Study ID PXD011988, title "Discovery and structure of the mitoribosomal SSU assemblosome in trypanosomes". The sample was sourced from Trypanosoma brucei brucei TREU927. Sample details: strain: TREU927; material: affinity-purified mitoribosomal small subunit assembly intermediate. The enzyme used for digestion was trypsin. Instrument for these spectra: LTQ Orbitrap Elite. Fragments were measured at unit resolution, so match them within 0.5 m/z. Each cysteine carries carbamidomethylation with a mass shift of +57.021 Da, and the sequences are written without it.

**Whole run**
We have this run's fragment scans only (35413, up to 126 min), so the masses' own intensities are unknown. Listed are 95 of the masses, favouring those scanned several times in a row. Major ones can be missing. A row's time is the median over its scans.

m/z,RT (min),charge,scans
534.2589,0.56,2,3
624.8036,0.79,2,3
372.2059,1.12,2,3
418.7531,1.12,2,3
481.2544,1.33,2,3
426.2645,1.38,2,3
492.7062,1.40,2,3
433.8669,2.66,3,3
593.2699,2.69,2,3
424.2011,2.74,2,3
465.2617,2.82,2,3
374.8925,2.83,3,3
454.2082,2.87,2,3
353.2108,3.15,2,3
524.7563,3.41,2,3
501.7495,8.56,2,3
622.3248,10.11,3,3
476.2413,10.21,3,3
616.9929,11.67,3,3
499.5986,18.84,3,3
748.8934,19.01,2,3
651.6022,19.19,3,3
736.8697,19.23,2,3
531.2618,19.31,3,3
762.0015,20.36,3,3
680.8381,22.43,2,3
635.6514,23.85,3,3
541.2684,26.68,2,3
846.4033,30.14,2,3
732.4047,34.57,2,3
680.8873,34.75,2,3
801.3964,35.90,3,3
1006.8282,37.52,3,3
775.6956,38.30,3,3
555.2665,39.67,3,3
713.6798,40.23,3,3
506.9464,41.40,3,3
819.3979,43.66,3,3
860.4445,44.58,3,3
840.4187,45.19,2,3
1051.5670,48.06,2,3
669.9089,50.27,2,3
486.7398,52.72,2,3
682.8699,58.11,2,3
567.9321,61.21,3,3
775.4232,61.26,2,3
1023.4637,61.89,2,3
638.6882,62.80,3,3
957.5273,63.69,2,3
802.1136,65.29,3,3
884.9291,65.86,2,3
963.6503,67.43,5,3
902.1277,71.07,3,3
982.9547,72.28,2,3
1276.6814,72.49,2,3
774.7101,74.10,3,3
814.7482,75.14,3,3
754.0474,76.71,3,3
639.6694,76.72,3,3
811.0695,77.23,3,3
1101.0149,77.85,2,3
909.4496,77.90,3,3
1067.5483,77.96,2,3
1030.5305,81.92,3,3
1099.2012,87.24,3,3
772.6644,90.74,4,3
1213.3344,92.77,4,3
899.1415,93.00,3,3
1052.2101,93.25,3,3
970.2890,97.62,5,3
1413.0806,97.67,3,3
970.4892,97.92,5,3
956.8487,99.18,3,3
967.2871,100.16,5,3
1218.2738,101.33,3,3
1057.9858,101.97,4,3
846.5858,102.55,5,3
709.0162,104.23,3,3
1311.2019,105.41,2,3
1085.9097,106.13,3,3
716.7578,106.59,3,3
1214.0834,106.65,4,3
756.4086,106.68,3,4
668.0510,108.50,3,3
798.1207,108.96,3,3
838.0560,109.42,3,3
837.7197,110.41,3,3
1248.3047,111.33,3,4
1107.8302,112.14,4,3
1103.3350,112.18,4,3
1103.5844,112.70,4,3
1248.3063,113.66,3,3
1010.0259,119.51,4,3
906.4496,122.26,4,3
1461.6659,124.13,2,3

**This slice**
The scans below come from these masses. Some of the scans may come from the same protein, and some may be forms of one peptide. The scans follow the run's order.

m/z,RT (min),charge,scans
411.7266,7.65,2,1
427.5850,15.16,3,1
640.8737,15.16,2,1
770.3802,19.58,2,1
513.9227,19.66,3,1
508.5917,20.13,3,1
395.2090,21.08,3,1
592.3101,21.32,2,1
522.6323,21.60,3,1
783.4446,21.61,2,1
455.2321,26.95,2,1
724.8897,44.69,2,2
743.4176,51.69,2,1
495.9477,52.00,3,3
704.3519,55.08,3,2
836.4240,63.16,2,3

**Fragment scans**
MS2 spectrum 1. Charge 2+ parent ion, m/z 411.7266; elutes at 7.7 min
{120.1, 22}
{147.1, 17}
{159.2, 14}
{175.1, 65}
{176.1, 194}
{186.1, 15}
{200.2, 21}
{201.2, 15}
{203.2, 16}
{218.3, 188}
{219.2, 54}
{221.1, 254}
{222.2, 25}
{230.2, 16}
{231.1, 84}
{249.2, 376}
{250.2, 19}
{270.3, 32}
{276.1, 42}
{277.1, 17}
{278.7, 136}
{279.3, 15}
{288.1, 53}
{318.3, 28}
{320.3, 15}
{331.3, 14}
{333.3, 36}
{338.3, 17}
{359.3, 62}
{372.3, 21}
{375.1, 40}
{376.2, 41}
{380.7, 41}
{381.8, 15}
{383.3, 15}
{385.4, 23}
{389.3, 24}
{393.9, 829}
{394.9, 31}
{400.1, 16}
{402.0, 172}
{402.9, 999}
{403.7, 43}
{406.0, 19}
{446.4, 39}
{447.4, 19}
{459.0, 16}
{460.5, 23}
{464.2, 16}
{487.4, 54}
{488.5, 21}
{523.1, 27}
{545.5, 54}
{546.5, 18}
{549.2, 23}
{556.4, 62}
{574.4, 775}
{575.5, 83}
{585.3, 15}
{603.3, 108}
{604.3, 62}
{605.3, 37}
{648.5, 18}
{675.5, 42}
Assigned peaks:
175.1 → y1 +R
359.3 → y3 +AL
487.4 → y4 +Q
574.4 → y5 +S
675.5 → y6 +T
249.2 → b2 +FT
270.3 → y2-H2O
556.4 → y5-H2O
278.7 → y5-H2O²⁺
231.1 → b2-H2O
318.3 → b3-H2O
221.1 → a2
402.9 → parent-H2O²⁺
488.5 → y4 isotope
575.5 → y5 isotope
Call: FTSQALR
Certainty: 0.99

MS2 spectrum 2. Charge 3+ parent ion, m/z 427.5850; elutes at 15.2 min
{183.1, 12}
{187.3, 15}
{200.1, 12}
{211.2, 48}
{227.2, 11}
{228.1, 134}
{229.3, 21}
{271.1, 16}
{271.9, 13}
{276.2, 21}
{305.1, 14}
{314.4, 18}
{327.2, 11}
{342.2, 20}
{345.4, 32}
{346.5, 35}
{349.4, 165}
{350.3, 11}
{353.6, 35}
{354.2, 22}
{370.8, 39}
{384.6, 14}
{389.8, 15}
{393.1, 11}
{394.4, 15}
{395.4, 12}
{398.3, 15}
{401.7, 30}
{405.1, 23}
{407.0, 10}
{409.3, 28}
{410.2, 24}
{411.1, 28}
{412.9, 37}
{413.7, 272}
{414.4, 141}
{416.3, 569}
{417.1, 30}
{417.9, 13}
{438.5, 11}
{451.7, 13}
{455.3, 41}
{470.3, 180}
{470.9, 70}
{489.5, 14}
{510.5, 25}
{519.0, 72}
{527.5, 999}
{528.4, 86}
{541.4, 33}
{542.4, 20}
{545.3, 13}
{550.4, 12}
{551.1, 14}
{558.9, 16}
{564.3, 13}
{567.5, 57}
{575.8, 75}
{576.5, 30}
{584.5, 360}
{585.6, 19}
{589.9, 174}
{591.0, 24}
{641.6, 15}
Assigned peaks:
345.4 → y3 +GIR
541.4 → y5 +PV
349.4 → y6²⁺ +R
413.7 → y7²⁺ +E
470.3 → y8²⁺ +L
527.5 → y9²⁺ +N
228.1 → b2 +LN
342.2 → b3 +N
455.3 → b4 +L
370.8 → b6²⁺ +ER
211.2 → b2-NH3
584.5 → y10²⁺ or b5
Call: LNNLERPVGIR
Certainty: 0.99

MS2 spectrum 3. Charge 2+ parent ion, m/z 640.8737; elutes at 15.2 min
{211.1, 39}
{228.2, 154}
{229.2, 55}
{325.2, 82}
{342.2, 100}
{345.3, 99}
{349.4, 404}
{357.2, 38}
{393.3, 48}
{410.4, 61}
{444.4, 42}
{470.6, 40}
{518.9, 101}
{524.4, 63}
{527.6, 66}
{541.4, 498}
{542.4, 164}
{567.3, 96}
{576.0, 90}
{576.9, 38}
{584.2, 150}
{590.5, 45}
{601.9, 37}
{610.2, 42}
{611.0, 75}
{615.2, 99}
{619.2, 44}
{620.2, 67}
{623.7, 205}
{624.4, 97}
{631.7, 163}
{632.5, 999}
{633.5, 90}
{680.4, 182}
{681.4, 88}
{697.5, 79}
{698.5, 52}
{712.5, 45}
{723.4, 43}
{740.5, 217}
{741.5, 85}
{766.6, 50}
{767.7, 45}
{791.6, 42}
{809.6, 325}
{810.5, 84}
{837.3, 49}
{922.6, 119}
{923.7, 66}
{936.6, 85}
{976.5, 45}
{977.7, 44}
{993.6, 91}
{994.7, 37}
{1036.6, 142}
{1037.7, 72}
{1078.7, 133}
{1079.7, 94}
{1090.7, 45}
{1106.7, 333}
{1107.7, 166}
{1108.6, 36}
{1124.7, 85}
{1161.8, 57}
Same neutral mass as scan 2, at another charge and at about the same time. Recurring here: scan 2's b2, b3, y3, y5, y6²⁺, y8²⁺ and y9²⁺.
Assigned peaks:
345.3 → y3 +GIR
444.4 → y4 +V
541.4 → y5 +P
697.5 → y6 +R
349.4 → y6²⁺
470.6 → y8²⁺ +LE
527.6 → y9²⁺ +N
228.2 → b2 +LN
342.2 → b3 +N
740.5 → b6 +LER
936.6 → b8 +PV
993.6 → b9 +G
1106.7 → b10 +I
524.4 → y5-NH3
680.4 → y6-NH3
922.6 → y8-NH3
1036.6 → y9-NH3
211.1 → b2-NH3
325.2 → b3-NH3
567.3 → b5-NH3
723.4 → b6-NH3
712.5 → a6
1078.7 → a10
584.2 → b5 or y10²⁺
809.6 → y7-NH3 or a7
542.4 → y5 isotope
681.4 → y6-NH3 isotope
741.5 → b6 isotope
923.7 → y8-NH3 isotope
994.7 → b9 isotope
1037.7 → y9-NH3 isotope
1107.7 → b10 isotope
Call: LNNLERPVGIR
Certainty: 0.99

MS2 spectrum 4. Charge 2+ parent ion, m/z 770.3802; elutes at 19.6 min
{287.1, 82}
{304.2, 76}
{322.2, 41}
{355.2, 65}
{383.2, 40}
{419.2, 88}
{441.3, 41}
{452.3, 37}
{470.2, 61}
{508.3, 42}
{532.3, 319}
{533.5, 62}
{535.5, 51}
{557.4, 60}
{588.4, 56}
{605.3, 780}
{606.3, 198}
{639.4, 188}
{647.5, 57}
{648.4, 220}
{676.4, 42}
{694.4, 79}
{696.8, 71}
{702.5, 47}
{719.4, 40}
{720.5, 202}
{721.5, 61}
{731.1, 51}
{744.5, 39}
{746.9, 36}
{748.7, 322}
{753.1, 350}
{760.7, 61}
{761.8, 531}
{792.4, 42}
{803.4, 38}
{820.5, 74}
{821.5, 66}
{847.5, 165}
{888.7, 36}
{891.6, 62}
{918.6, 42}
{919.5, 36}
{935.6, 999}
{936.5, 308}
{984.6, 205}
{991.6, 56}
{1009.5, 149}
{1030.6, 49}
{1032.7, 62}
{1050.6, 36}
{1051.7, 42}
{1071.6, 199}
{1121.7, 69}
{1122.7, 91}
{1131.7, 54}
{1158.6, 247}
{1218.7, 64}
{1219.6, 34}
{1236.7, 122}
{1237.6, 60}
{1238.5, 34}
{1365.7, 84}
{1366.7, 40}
Assigned peaks:
720.5 → y6
935.6 → y8 +NT
1050.6 → y9 +D
1121.7 → y10 +A
1236.7 → y11 +D
304.2 → b2 +FR
419.2 → b3 +D
605.3 → b5 +AD
719.4 → b6 +N
820.5 → b7 +T
1030.6 → b9 +PL
1131.7 → b10 +T
1365.7 → b12 +YA
918.6 → y8-NH3
1218.7 → y11-H2O
287.1 → b2-NH3
588.4 → b5-NH3
792.4 → a7
761.8 → parent-H2O²⁺
606.3 → b5 isotope
721.5 → y6 isotope
936.5 → y8 isotope
1237.6 → y11 isotope
1366.7 → b12 isotope
Call: FRDADNTPLTYAR
Certainty: 0.99

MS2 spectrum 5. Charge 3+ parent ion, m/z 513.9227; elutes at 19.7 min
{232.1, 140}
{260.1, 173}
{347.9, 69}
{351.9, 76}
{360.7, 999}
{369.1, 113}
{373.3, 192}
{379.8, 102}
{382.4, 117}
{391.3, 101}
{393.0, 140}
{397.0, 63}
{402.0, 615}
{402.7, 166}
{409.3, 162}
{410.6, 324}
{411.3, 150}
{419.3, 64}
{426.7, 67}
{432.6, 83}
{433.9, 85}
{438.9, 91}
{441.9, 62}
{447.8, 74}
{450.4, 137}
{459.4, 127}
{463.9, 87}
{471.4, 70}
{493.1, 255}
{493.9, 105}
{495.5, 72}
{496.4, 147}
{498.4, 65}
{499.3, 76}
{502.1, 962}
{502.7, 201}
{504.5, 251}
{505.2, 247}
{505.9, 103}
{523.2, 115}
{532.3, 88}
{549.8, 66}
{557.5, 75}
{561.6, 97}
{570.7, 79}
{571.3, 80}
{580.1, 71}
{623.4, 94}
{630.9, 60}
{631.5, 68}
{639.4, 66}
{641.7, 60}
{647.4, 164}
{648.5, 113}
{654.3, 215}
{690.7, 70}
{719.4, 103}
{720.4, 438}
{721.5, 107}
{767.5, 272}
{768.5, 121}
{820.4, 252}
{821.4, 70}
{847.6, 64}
The same neutral mass as scan 4, in a different charge state and at about the same time. Shared peaks include that scan's b3, b6, b7 and y6.
Assigned peaks:
409.3 → y3 +YAR
623.4 → y5 +LT
720.4 → y6 +P
561.6 → y10²⁺
419.3 → b3 +FRD
719.4 → b6 +ADN
820.4 → b7 +T
410.6 → b7²⁺
391.3 → a3 or y3-H2O
459.4 → b8²⁺ or y8-H2O²⁺
721.5 → y6 isotope
Call: FRDADNTPLTYAR
Certainty: 0.98

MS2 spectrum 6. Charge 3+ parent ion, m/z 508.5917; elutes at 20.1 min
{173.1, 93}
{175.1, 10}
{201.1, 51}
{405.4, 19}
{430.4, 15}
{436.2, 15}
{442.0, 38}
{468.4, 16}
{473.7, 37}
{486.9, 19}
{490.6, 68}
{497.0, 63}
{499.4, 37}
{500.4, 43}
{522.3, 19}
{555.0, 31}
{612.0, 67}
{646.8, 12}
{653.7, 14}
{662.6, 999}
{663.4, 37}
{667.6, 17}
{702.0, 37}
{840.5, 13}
Assigned peaks:
490.6 → y8²⁺
555.0 → y9²⁺ +E
612.0 → y10²⁺ +N
662.6 → y11²⁺ +T
442.0 → y11³⁺
201.1 → b2 +SI
173.1 → a2
Call: SITNEGIMRPYSR
Certainty: 0.99

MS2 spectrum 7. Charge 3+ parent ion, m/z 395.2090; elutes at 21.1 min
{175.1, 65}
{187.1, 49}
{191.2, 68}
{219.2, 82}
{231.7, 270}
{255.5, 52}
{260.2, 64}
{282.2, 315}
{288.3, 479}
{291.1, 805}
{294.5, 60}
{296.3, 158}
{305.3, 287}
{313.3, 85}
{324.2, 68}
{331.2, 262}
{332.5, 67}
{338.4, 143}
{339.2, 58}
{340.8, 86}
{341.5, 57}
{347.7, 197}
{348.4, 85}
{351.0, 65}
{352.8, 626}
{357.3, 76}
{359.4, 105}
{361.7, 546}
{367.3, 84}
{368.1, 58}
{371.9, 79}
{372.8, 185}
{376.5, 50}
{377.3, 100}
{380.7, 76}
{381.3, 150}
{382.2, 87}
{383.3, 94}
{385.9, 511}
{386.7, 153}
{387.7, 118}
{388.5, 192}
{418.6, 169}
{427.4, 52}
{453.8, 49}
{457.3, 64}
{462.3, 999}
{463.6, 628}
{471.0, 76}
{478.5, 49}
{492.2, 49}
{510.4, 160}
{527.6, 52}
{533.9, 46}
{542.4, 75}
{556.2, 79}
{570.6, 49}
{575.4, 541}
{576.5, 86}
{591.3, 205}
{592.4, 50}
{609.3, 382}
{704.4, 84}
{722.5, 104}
Assigned peaks:
260.2 → y2 +LK
331.2 → y3 +A
462.3 → y4 +M
231.7 → y4²⁺
575.4 → y5 +L
288.3 → y5²⁺
609.3 → b5
305.3 → b5²⁺
722.5 → b6 +L
361.7 → b6²⁺
427.4 → b7²⁺ +M
377.3 → b3-H2O
492.2 → b4-H2O
591.3 → b5-H2O
296.3 → b5-H2O²⁺
704.4 → b6-H2O
367.3 → a3
510.4 → b9-H2O²⁺ or b4
576.5 → y5 isotope
592.4 → b5-H2O isotope
Call: EHQDVLMALK
Certainty: 0.99

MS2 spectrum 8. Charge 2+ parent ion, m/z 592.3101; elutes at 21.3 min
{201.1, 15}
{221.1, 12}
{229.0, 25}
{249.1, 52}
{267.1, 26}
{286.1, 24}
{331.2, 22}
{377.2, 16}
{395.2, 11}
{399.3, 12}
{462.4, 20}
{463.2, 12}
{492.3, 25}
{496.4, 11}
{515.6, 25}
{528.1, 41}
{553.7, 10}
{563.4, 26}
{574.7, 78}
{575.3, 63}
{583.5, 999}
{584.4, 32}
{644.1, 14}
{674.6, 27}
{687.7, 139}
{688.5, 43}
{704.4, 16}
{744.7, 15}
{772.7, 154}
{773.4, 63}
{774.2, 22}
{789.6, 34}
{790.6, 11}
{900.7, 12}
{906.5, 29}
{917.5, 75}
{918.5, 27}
The same neutral mass as scan 7, in a different charge state and at about the same time. The peaks in common include scan 7's y3, y4 and y5.
Assigned peaks:
331.2 → y3 +ALK
462.4 → y4 +M
575.3 → y5 +L
789.6 → y7 +DV
917.5 → y8 +Q
267.1 → b2 +EH
249.1 → b2-H2O
377.2 → b3-H2O
492.3 → b4-H2O
704.4 → b6-H2O
906.5 → b8-H2O
583.5 → parent-H2O²⁺
790.6 → y7 isotope
918.5 → y8 isotope
Call: EHQDVLMALK
Certainty: 0.99

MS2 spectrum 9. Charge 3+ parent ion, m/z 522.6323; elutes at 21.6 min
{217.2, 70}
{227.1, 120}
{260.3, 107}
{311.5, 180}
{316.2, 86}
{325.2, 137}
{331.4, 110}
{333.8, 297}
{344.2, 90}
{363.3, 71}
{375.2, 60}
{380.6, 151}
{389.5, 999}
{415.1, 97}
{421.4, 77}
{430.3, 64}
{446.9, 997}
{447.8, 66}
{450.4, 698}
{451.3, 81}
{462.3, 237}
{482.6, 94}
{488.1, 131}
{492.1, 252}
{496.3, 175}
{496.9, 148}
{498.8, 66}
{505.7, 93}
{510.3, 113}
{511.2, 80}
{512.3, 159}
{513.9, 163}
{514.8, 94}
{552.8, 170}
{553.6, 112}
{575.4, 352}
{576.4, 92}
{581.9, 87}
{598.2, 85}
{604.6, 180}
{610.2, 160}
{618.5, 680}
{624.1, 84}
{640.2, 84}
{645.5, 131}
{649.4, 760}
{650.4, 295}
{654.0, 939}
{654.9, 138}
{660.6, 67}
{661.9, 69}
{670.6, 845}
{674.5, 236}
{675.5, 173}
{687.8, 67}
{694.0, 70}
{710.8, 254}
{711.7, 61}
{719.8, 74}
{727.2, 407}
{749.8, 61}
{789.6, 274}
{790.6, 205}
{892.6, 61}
Against scan 8, the neutral mass is about 382.27 Da heavier. The peaks in common include that scan's y3, y4, y5 and y7. Moved by the same mass: scan 8's b2 to 649.4 (b5 here).
Assigned peaks:
260.3 → y2 +LK
331.4 → y3 +A
462.3 → y4 +M
575.4 → y5 +L
674.5 → y6 +V
789.6 → y7 +D
670.6 → y11²⁺
727.2 → y12²⁺ +I
227.1 → b2 +II
512.3 → b4 +RE
649.4 → b5 +H
325.2 → b5²⁺
389.5 → b6²⁺ +Q
892.6 → b7 +D
446.9 → b7²⁺
496.3 → b8²⁺ +V
552.8 → b9²⁺ +L
618.5 → b10²⁺ +M
654.0 → b11²⁺ +A
450.4 → y8-H2O²⁺
576.4 → y5 isotope
650.4 → b5 isotope
Call: IIREHQDVLMALK
Certainty: 0.99

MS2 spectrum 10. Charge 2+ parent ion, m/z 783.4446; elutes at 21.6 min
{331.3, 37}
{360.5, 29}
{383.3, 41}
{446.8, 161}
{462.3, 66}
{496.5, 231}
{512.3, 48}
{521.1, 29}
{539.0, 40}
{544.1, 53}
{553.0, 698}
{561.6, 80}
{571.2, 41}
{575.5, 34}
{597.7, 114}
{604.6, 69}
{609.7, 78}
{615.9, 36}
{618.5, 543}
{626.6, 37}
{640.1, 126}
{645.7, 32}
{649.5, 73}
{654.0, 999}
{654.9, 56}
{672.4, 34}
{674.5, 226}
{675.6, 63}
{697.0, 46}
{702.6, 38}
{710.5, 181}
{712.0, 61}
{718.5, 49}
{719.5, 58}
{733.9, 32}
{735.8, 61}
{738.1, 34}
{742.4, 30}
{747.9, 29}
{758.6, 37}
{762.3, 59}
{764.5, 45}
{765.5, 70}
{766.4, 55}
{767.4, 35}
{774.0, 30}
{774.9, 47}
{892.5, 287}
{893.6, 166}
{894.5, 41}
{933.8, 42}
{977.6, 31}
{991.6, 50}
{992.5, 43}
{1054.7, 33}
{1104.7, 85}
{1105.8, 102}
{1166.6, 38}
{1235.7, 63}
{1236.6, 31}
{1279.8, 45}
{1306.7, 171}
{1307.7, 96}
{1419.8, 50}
Same neutral mass as scan 9, at another charge and at about the same time. Shared peaks include that scan's b8²⁺, b9²⁺, b10²⁺, b11²⁺, y3, y4, y5 and y6.
Assigned peaks:
331.3 → y3 +ALK
462.3 → y4 +M
575.5 → y5 +L
674.5 → y6 +V
1054.7 → y9 +HQD
383.3 → b3 +IIR
512.3 → b4 +E
649.5 → b5 +H
892.5 → b7 +QD
446.8 → b7²⁺
991.6 → b8 +V
496.5 → b8²⁺
1104.7 → b9 +L
553.0 → b9²⁺
1235.7 → b10 +M
618.5 → b10²⁺
1306.7 → b11 +A
654.0 → b11²⁺
1419.8 → b12 +L
710.5 → b12²⁺
1166.6 → y10-NH3
675.6 → y6 isotope
893.6 → b7 isotope
1236.6 → b10 isotope
1307.7 → b11 isotope
Call: IIREHQDVLMALK
Certainty: 0.99

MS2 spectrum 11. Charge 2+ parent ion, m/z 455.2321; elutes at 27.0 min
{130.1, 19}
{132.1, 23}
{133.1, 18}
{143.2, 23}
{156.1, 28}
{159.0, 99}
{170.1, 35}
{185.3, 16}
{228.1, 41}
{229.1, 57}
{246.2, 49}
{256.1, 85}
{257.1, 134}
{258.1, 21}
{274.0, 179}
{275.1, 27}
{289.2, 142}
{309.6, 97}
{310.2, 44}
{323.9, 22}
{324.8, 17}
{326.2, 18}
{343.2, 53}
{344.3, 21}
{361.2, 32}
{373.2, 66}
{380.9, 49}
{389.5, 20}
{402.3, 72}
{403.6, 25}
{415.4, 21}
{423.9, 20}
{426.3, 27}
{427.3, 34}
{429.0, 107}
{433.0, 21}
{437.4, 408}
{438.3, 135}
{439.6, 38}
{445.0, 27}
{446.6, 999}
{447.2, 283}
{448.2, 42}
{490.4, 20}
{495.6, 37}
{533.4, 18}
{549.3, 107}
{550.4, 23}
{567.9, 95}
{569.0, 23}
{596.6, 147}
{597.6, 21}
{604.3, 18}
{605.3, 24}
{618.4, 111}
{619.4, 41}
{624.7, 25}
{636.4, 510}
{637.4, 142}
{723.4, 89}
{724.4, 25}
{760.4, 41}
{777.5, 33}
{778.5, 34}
Assigned peaks:
133.1 → y1 +N
289.2 → y2 +R
402.3 → y3 +L
549.3 → y4 +F
636.4 → y5 +S
723.4 → y6 +S
274.0 → b2 +WS
361.2 → b3 +S
777.5 → b6 +FLR
618.4 → y5-H2O
256.1 → b2-H2O
257.1 → b2-NH3
343.2 → b3-H2O
760.4 → b6-NH3
246.2 → a2
446.6 → parent-H2O²⁺
447.2 → parent-NH3²⁺
550.4 → y4 isotope
637.4 → y5 isotope
724.4 → y6 isotope
Call: WSSFLRN
Certainty: 0.99

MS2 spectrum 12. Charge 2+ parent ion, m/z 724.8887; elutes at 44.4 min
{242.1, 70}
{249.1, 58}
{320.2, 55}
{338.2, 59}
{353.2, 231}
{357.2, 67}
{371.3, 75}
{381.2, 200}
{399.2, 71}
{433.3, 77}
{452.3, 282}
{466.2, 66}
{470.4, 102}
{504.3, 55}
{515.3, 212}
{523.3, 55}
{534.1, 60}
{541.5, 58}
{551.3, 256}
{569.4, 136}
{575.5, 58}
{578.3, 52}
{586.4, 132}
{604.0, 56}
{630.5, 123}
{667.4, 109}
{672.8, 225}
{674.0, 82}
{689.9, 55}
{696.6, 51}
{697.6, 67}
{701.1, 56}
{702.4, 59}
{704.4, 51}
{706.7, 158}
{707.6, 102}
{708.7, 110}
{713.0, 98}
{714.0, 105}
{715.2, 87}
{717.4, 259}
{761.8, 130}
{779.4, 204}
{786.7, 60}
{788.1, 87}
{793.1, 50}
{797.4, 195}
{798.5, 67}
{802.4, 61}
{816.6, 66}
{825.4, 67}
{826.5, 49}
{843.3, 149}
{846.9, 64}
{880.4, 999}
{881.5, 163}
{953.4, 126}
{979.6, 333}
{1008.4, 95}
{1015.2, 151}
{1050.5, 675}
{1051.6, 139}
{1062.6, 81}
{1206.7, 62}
Assigned peaks:
515.3 → y5
630.5 → y6 +N[Deamidated]
717.4 → y7 +S
880.4 → y8 +Y
979.6 → y9 +V
1050.5 → y10 +A
575.5 → y11²⁺ +V
1206.7 → y12 +G
604.0 → y12²⁺
399.2 → b4
470.4 → b5 +A
569.4 → b6 +V
381.2 → b4-H2O
452.3 → b5-H2O
551.3 → b6-H2O
802.4 → b8-NH3
371.3 → a4
541.5 → a6
704.4 → a7
881.5 → y8 isotope
1051.6 → y10 isotope
Call: EIGVAVYSN[Deamidated]GGLIR
Certainty: 0.98

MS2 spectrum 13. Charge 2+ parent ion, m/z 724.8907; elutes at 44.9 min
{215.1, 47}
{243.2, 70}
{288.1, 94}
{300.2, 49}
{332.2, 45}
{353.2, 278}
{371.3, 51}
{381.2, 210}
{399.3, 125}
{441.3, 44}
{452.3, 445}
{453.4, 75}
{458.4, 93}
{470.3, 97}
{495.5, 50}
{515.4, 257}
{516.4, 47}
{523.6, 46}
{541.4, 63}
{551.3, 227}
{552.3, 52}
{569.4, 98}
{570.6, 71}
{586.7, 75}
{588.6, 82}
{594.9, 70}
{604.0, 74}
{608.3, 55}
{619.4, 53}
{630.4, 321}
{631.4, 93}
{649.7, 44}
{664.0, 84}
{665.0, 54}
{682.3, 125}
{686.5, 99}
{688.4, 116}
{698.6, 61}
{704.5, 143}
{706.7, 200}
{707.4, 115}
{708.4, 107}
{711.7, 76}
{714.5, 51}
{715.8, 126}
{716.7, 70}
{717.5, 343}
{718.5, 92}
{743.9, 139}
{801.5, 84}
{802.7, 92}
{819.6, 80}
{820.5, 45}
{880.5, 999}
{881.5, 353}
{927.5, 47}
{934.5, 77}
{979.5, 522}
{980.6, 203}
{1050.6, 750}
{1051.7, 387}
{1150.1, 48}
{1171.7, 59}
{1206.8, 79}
The same precursor as scan 12. Shared peaks include that scan's y5, y6, y7, y8, y9, y10, y12 and y12²⁺.
Assigned peaks:
458.4 → y4
515.4 → y5 +G
630.4 → y6 +N[Deamidated]
717.5 → y7 +S
880.5 → y8 +Y
979.5 → y9 +V
1050.6 → y10 +A
1206.8 → y12 +GV
604.0 → y12²⁺
243.2 → b2 +EI
300.2 → b3 +G
399.3 → b4 +V
470.3 → b5 +A
569.4 → b6 +V
819.6 → b8 +YS
934.5 → b9 +N[Deamidated]
441.3 → y4-NH3
381.2 → b4-H2O
452.3 → b5-H2O
551.3 → b6-H2O
714.5 → b7-H2O
801.5 → b8-H2O
215.1 → a2
371.3 → a4
541.4 → a6
704.5 → a7
715.8 → parent-H2O²⁺
453.4 → b5-H2O isotope
516.4 → y5 isotope
631.4 → y6 isotope
718.5 → y7 isotope
820.5 → b8 isotope
881.5 → y8 isotope
980.6 → y9 isotope
1051.7 → y10 isotope
Call: EIGVAVYSN[Deamidated]GGLIR
Certainty: 0.99

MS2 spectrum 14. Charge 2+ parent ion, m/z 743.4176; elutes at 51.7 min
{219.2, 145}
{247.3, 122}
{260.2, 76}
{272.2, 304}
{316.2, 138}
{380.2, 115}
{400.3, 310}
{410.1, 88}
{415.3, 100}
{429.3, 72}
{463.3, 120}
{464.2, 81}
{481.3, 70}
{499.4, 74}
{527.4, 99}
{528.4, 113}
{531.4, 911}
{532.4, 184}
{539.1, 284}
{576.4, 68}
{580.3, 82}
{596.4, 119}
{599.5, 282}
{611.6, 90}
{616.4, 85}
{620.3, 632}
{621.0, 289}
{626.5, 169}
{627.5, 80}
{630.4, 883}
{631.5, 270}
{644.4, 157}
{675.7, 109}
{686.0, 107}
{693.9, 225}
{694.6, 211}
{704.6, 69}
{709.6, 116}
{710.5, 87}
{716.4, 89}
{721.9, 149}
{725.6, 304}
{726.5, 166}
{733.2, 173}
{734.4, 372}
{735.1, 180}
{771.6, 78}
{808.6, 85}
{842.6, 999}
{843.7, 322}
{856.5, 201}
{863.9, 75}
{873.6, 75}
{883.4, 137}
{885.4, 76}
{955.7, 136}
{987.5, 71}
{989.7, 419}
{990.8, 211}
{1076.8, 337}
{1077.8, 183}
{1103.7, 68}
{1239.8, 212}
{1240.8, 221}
Assigned peaks:
272.2 → y2 +PR
400.3 → y3 +K
531.4 → y4 +M
630.4 → y5 +V
842.6 → y7 +VL
989.7 → y8 +F
1076.8 → y9 +S
539.1 → y9²⁺
1239.8 → y10 +Y
620.3 → y10²⁺
693.9 → y11²⁺ +F
247.3 → b2 +VF
410.1 → b3 +Y
644.4 → b5 +SF
856.5 → b7 +VL
955.7 → b8 +V
611.6 → y10-H2O²⁺
219.2 → a2
616.4 → a5
734.4 → parent-H2O²⁺
532.4 → y4 isotope
631.5 → y5 isotope
843.7 → y7 isotope
990.8 → y8 isotope
1077.8 → y9 isotope
Call: VFYSFVLVMKPR
Certainty: 0.99

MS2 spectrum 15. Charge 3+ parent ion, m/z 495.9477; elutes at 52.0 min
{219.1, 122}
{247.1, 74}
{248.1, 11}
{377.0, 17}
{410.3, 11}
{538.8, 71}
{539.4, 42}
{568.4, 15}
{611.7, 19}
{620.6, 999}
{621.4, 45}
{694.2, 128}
The same neutral mass as scan 14, in a different charge state and at about the same time. Recurring here: scan 14's b2, y9²⁺, y10²⁺ and y11²⁺.
Assigned peaks:
538.8 → y9²⁺
620.6 → y10²⁺ +Y
694.2 → y11²⁺ +F
247.1 → b2 +VF
219.1 → a2
Call: VFYSFVLVMKPR
Certainty: 0.90

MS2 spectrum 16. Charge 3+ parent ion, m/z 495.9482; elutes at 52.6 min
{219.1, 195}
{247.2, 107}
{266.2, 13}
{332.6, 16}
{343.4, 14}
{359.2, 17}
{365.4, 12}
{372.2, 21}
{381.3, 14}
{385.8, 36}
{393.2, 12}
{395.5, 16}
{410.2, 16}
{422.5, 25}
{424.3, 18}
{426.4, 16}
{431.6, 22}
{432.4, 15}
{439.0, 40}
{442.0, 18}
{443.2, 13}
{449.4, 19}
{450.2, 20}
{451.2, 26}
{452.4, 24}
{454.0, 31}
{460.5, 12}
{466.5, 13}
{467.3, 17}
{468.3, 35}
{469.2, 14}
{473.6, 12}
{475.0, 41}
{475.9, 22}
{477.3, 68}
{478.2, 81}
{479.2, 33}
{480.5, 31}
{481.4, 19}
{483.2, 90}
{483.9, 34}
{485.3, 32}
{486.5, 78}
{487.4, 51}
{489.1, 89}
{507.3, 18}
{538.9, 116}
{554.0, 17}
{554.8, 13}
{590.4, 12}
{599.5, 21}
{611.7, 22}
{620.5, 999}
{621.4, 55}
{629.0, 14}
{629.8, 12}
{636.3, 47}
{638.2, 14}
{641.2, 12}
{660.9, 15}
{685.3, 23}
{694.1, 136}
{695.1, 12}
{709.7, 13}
Same precursor as scan 15. Shared peaks include that scan's b2, y9²⁺, y10²⁺ and y11²⁺.
Assigned peaks:
538.9 → y9²⁺
620.5 → y10²⁺ +Y
694.1 → y11²⁺ +F
247.2 → b2 +VF
478.2 → b8²⁺
219.1 → a2
Call: VFYSFVLVMKPR
Certainty: 0.90

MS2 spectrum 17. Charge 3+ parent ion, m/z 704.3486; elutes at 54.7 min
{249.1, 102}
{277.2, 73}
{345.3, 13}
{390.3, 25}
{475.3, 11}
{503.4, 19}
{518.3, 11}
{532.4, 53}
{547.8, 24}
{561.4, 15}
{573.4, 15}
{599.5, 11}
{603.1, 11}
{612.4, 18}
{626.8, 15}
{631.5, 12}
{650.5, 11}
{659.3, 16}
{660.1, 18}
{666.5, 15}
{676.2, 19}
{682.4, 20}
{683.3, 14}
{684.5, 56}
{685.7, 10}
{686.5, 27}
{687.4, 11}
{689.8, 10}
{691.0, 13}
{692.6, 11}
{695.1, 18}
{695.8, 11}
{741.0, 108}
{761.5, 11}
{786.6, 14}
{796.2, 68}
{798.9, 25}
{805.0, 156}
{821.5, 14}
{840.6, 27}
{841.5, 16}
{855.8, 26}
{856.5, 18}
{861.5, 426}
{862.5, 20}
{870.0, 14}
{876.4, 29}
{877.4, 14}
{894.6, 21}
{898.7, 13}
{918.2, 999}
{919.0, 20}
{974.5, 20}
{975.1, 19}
Assigned peaks:
684.5 → y12²⁺
741.0 → y13²⁺ +L
805.0 → y14²⁺ +Q
861.5 → y15²⁺ +L
918.2 → y16²⁺ +I
277.2 → b2 +YI
390.3 → b3 +I
249.1 → a2
Call: YIILQLDMGEEEMGKVDK
Certainty: 0.99

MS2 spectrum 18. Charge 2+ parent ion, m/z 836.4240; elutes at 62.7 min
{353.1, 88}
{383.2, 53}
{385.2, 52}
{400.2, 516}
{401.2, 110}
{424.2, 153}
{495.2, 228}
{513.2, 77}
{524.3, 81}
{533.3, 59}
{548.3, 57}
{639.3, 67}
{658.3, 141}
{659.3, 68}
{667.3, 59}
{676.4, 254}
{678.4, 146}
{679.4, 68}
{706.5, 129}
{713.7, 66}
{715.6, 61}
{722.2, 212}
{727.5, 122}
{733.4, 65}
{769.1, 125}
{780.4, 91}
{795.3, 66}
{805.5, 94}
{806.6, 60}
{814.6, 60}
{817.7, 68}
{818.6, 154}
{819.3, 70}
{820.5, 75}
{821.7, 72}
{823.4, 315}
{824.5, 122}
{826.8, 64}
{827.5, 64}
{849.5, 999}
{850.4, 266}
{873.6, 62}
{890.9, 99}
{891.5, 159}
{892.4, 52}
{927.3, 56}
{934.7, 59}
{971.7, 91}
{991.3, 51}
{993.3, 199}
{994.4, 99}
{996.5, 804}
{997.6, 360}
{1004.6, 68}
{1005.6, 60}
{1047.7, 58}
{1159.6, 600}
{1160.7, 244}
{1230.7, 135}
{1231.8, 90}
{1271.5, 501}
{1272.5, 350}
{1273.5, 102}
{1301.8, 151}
Assigned peaks:
524.3 → y4
639.3 → y5 +D
849.5 → y7 +PL
996.5 → y8 +F
1159.6 → y9 +Y
1230.7 → y10 +A
1301.8 → y11 +A
715.6 → y12²⁺ +Q
513.2 → b5
676.4 → b6 +Y
823.4 → b7 +F
706.5 → y12-H2O²⁺
353.1 → b3-H2O
424.2 → b4-H2O
495.2 → b5-H2O
658.3 → b6-H2O
805.5 → b7-H2O
806.6 → b7-H2O isotope
824.5 → b7 isotope
850.4 → y7 isotope
997.6 → y8 isotope
1160.7 → y9 isotope
1231.8 → y10 isotope
Call: ELQAAYFPLDTFTR
Certainty: 0.99

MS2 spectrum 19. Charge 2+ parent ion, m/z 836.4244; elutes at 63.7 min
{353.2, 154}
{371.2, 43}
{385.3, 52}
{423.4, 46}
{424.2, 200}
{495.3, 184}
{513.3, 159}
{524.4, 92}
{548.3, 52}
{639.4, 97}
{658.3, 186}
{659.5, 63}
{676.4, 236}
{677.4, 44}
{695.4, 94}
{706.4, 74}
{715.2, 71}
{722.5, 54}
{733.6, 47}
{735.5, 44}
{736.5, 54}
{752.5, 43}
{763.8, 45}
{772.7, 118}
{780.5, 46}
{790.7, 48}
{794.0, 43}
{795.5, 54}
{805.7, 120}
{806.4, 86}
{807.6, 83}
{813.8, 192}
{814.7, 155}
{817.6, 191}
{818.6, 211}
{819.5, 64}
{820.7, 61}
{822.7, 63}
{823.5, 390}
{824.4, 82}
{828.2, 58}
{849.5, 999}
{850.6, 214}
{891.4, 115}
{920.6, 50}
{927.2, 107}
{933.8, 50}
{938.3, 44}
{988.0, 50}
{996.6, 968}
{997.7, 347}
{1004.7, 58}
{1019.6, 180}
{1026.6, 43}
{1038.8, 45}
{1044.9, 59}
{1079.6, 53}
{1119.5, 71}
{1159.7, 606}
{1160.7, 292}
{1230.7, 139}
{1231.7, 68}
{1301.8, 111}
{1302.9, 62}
The same precursor as scan 18. Shared peaks include scan 18's b7, y4, y5, y7, y8, y9, y10 and y11.
Assigned peaks:
423.4 → y3 +FTR
524.4 → y4 +T
639.4 → y5 +D
752.5 → y6 +L
849.5 → y7 +P
996.6 → y8 +F
1159.7 → y9 +Y
1230.7 → y10 +A
1301.8 → y11 +A
371.2 → b3 +ELQ
513.3 → b5 +AA
676.4 → b6 +Y
823.5 → b7 +F
920.6 → b8 +P
735.5 → y6-NH3
353.2 → b3-H2O
424.2 → b4-H2O
495.3 → b5-H2O
658.3 → b6-H2O
806.4 → b7-NH3
795.5 → a7
677.4 → b6 isotope
824.4 → b7 isotope
850.6 → y7 isotope
997.7 → y8 isotope
1160.7 → y9 isotope
1302.9 → y11 isotope
Call: ELQAAYFPLDTFTR
Certainty: 0.99

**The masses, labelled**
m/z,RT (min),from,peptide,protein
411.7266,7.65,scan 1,FTSQALR,Uncharacterized protein (Q38BW5)
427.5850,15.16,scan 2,LNNLERPVGIR,Uncharacterized protein (Q38BW5)
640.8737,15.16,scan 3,LNNLERPVGIR,Uncharacterized protein (Q38BW5)
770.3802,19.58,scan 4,FRDADNTPLTYAR,Uncharacterized protein (Q38BW5)
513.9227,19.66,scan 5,FRDADNTPLTYAR,Uncharacterized protein (Q38BW5)
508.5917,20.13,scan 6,SITNEGIMRPYSR,Uncharacterized protein (Q38BW5)
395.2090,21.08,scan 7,EHQDVLMALK,Uncharacterized protein (Q38BW5)
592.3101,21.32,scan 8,EHQDVLMALK,Uncharacterized protein (Q38BW5)
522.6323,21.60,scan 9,IIREHQDVLMALK,Uncharacterized protein (Q38BW5)
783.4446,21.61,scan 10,IIREHQDVLMALK,Uncharacterized protein (Q38BW5)
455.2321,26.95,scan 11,WSSFLRN,Uncharacterized protein (Q38BW5)
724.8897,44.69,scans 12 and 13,EIGVAVYSN[Deamidated]GGLIR,Uncharacterized protein (Q38BW5)
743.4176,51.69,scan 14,VFYSFVLVMKPR,Uncharacterized protein (Q38BW5)
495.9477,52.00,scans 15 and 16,VFYSFVLVMKPR,Uncharacterized protein (Q38BW5)
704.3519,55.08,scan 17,YIILQLDMGEEEMGKVDK,Uncharacterized protein (Q38BW5)
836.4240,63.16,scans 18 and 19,ELQAAYFPLDTFTR,Uncharacterized protein (Q38BW5)

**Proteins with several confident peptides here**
- Scans 1, 2, 3, 4, 5, 6, 7, 8, 9, 10, 11, 12, 13, 14, 15, 16, 17, 18 and 19: 11 peptides of Uncharacterized protein (Tb10.70.4850, Q38BW5). These scans cover residues 2-13, 17-105, 110-123 and 154-160 of its 160 residues.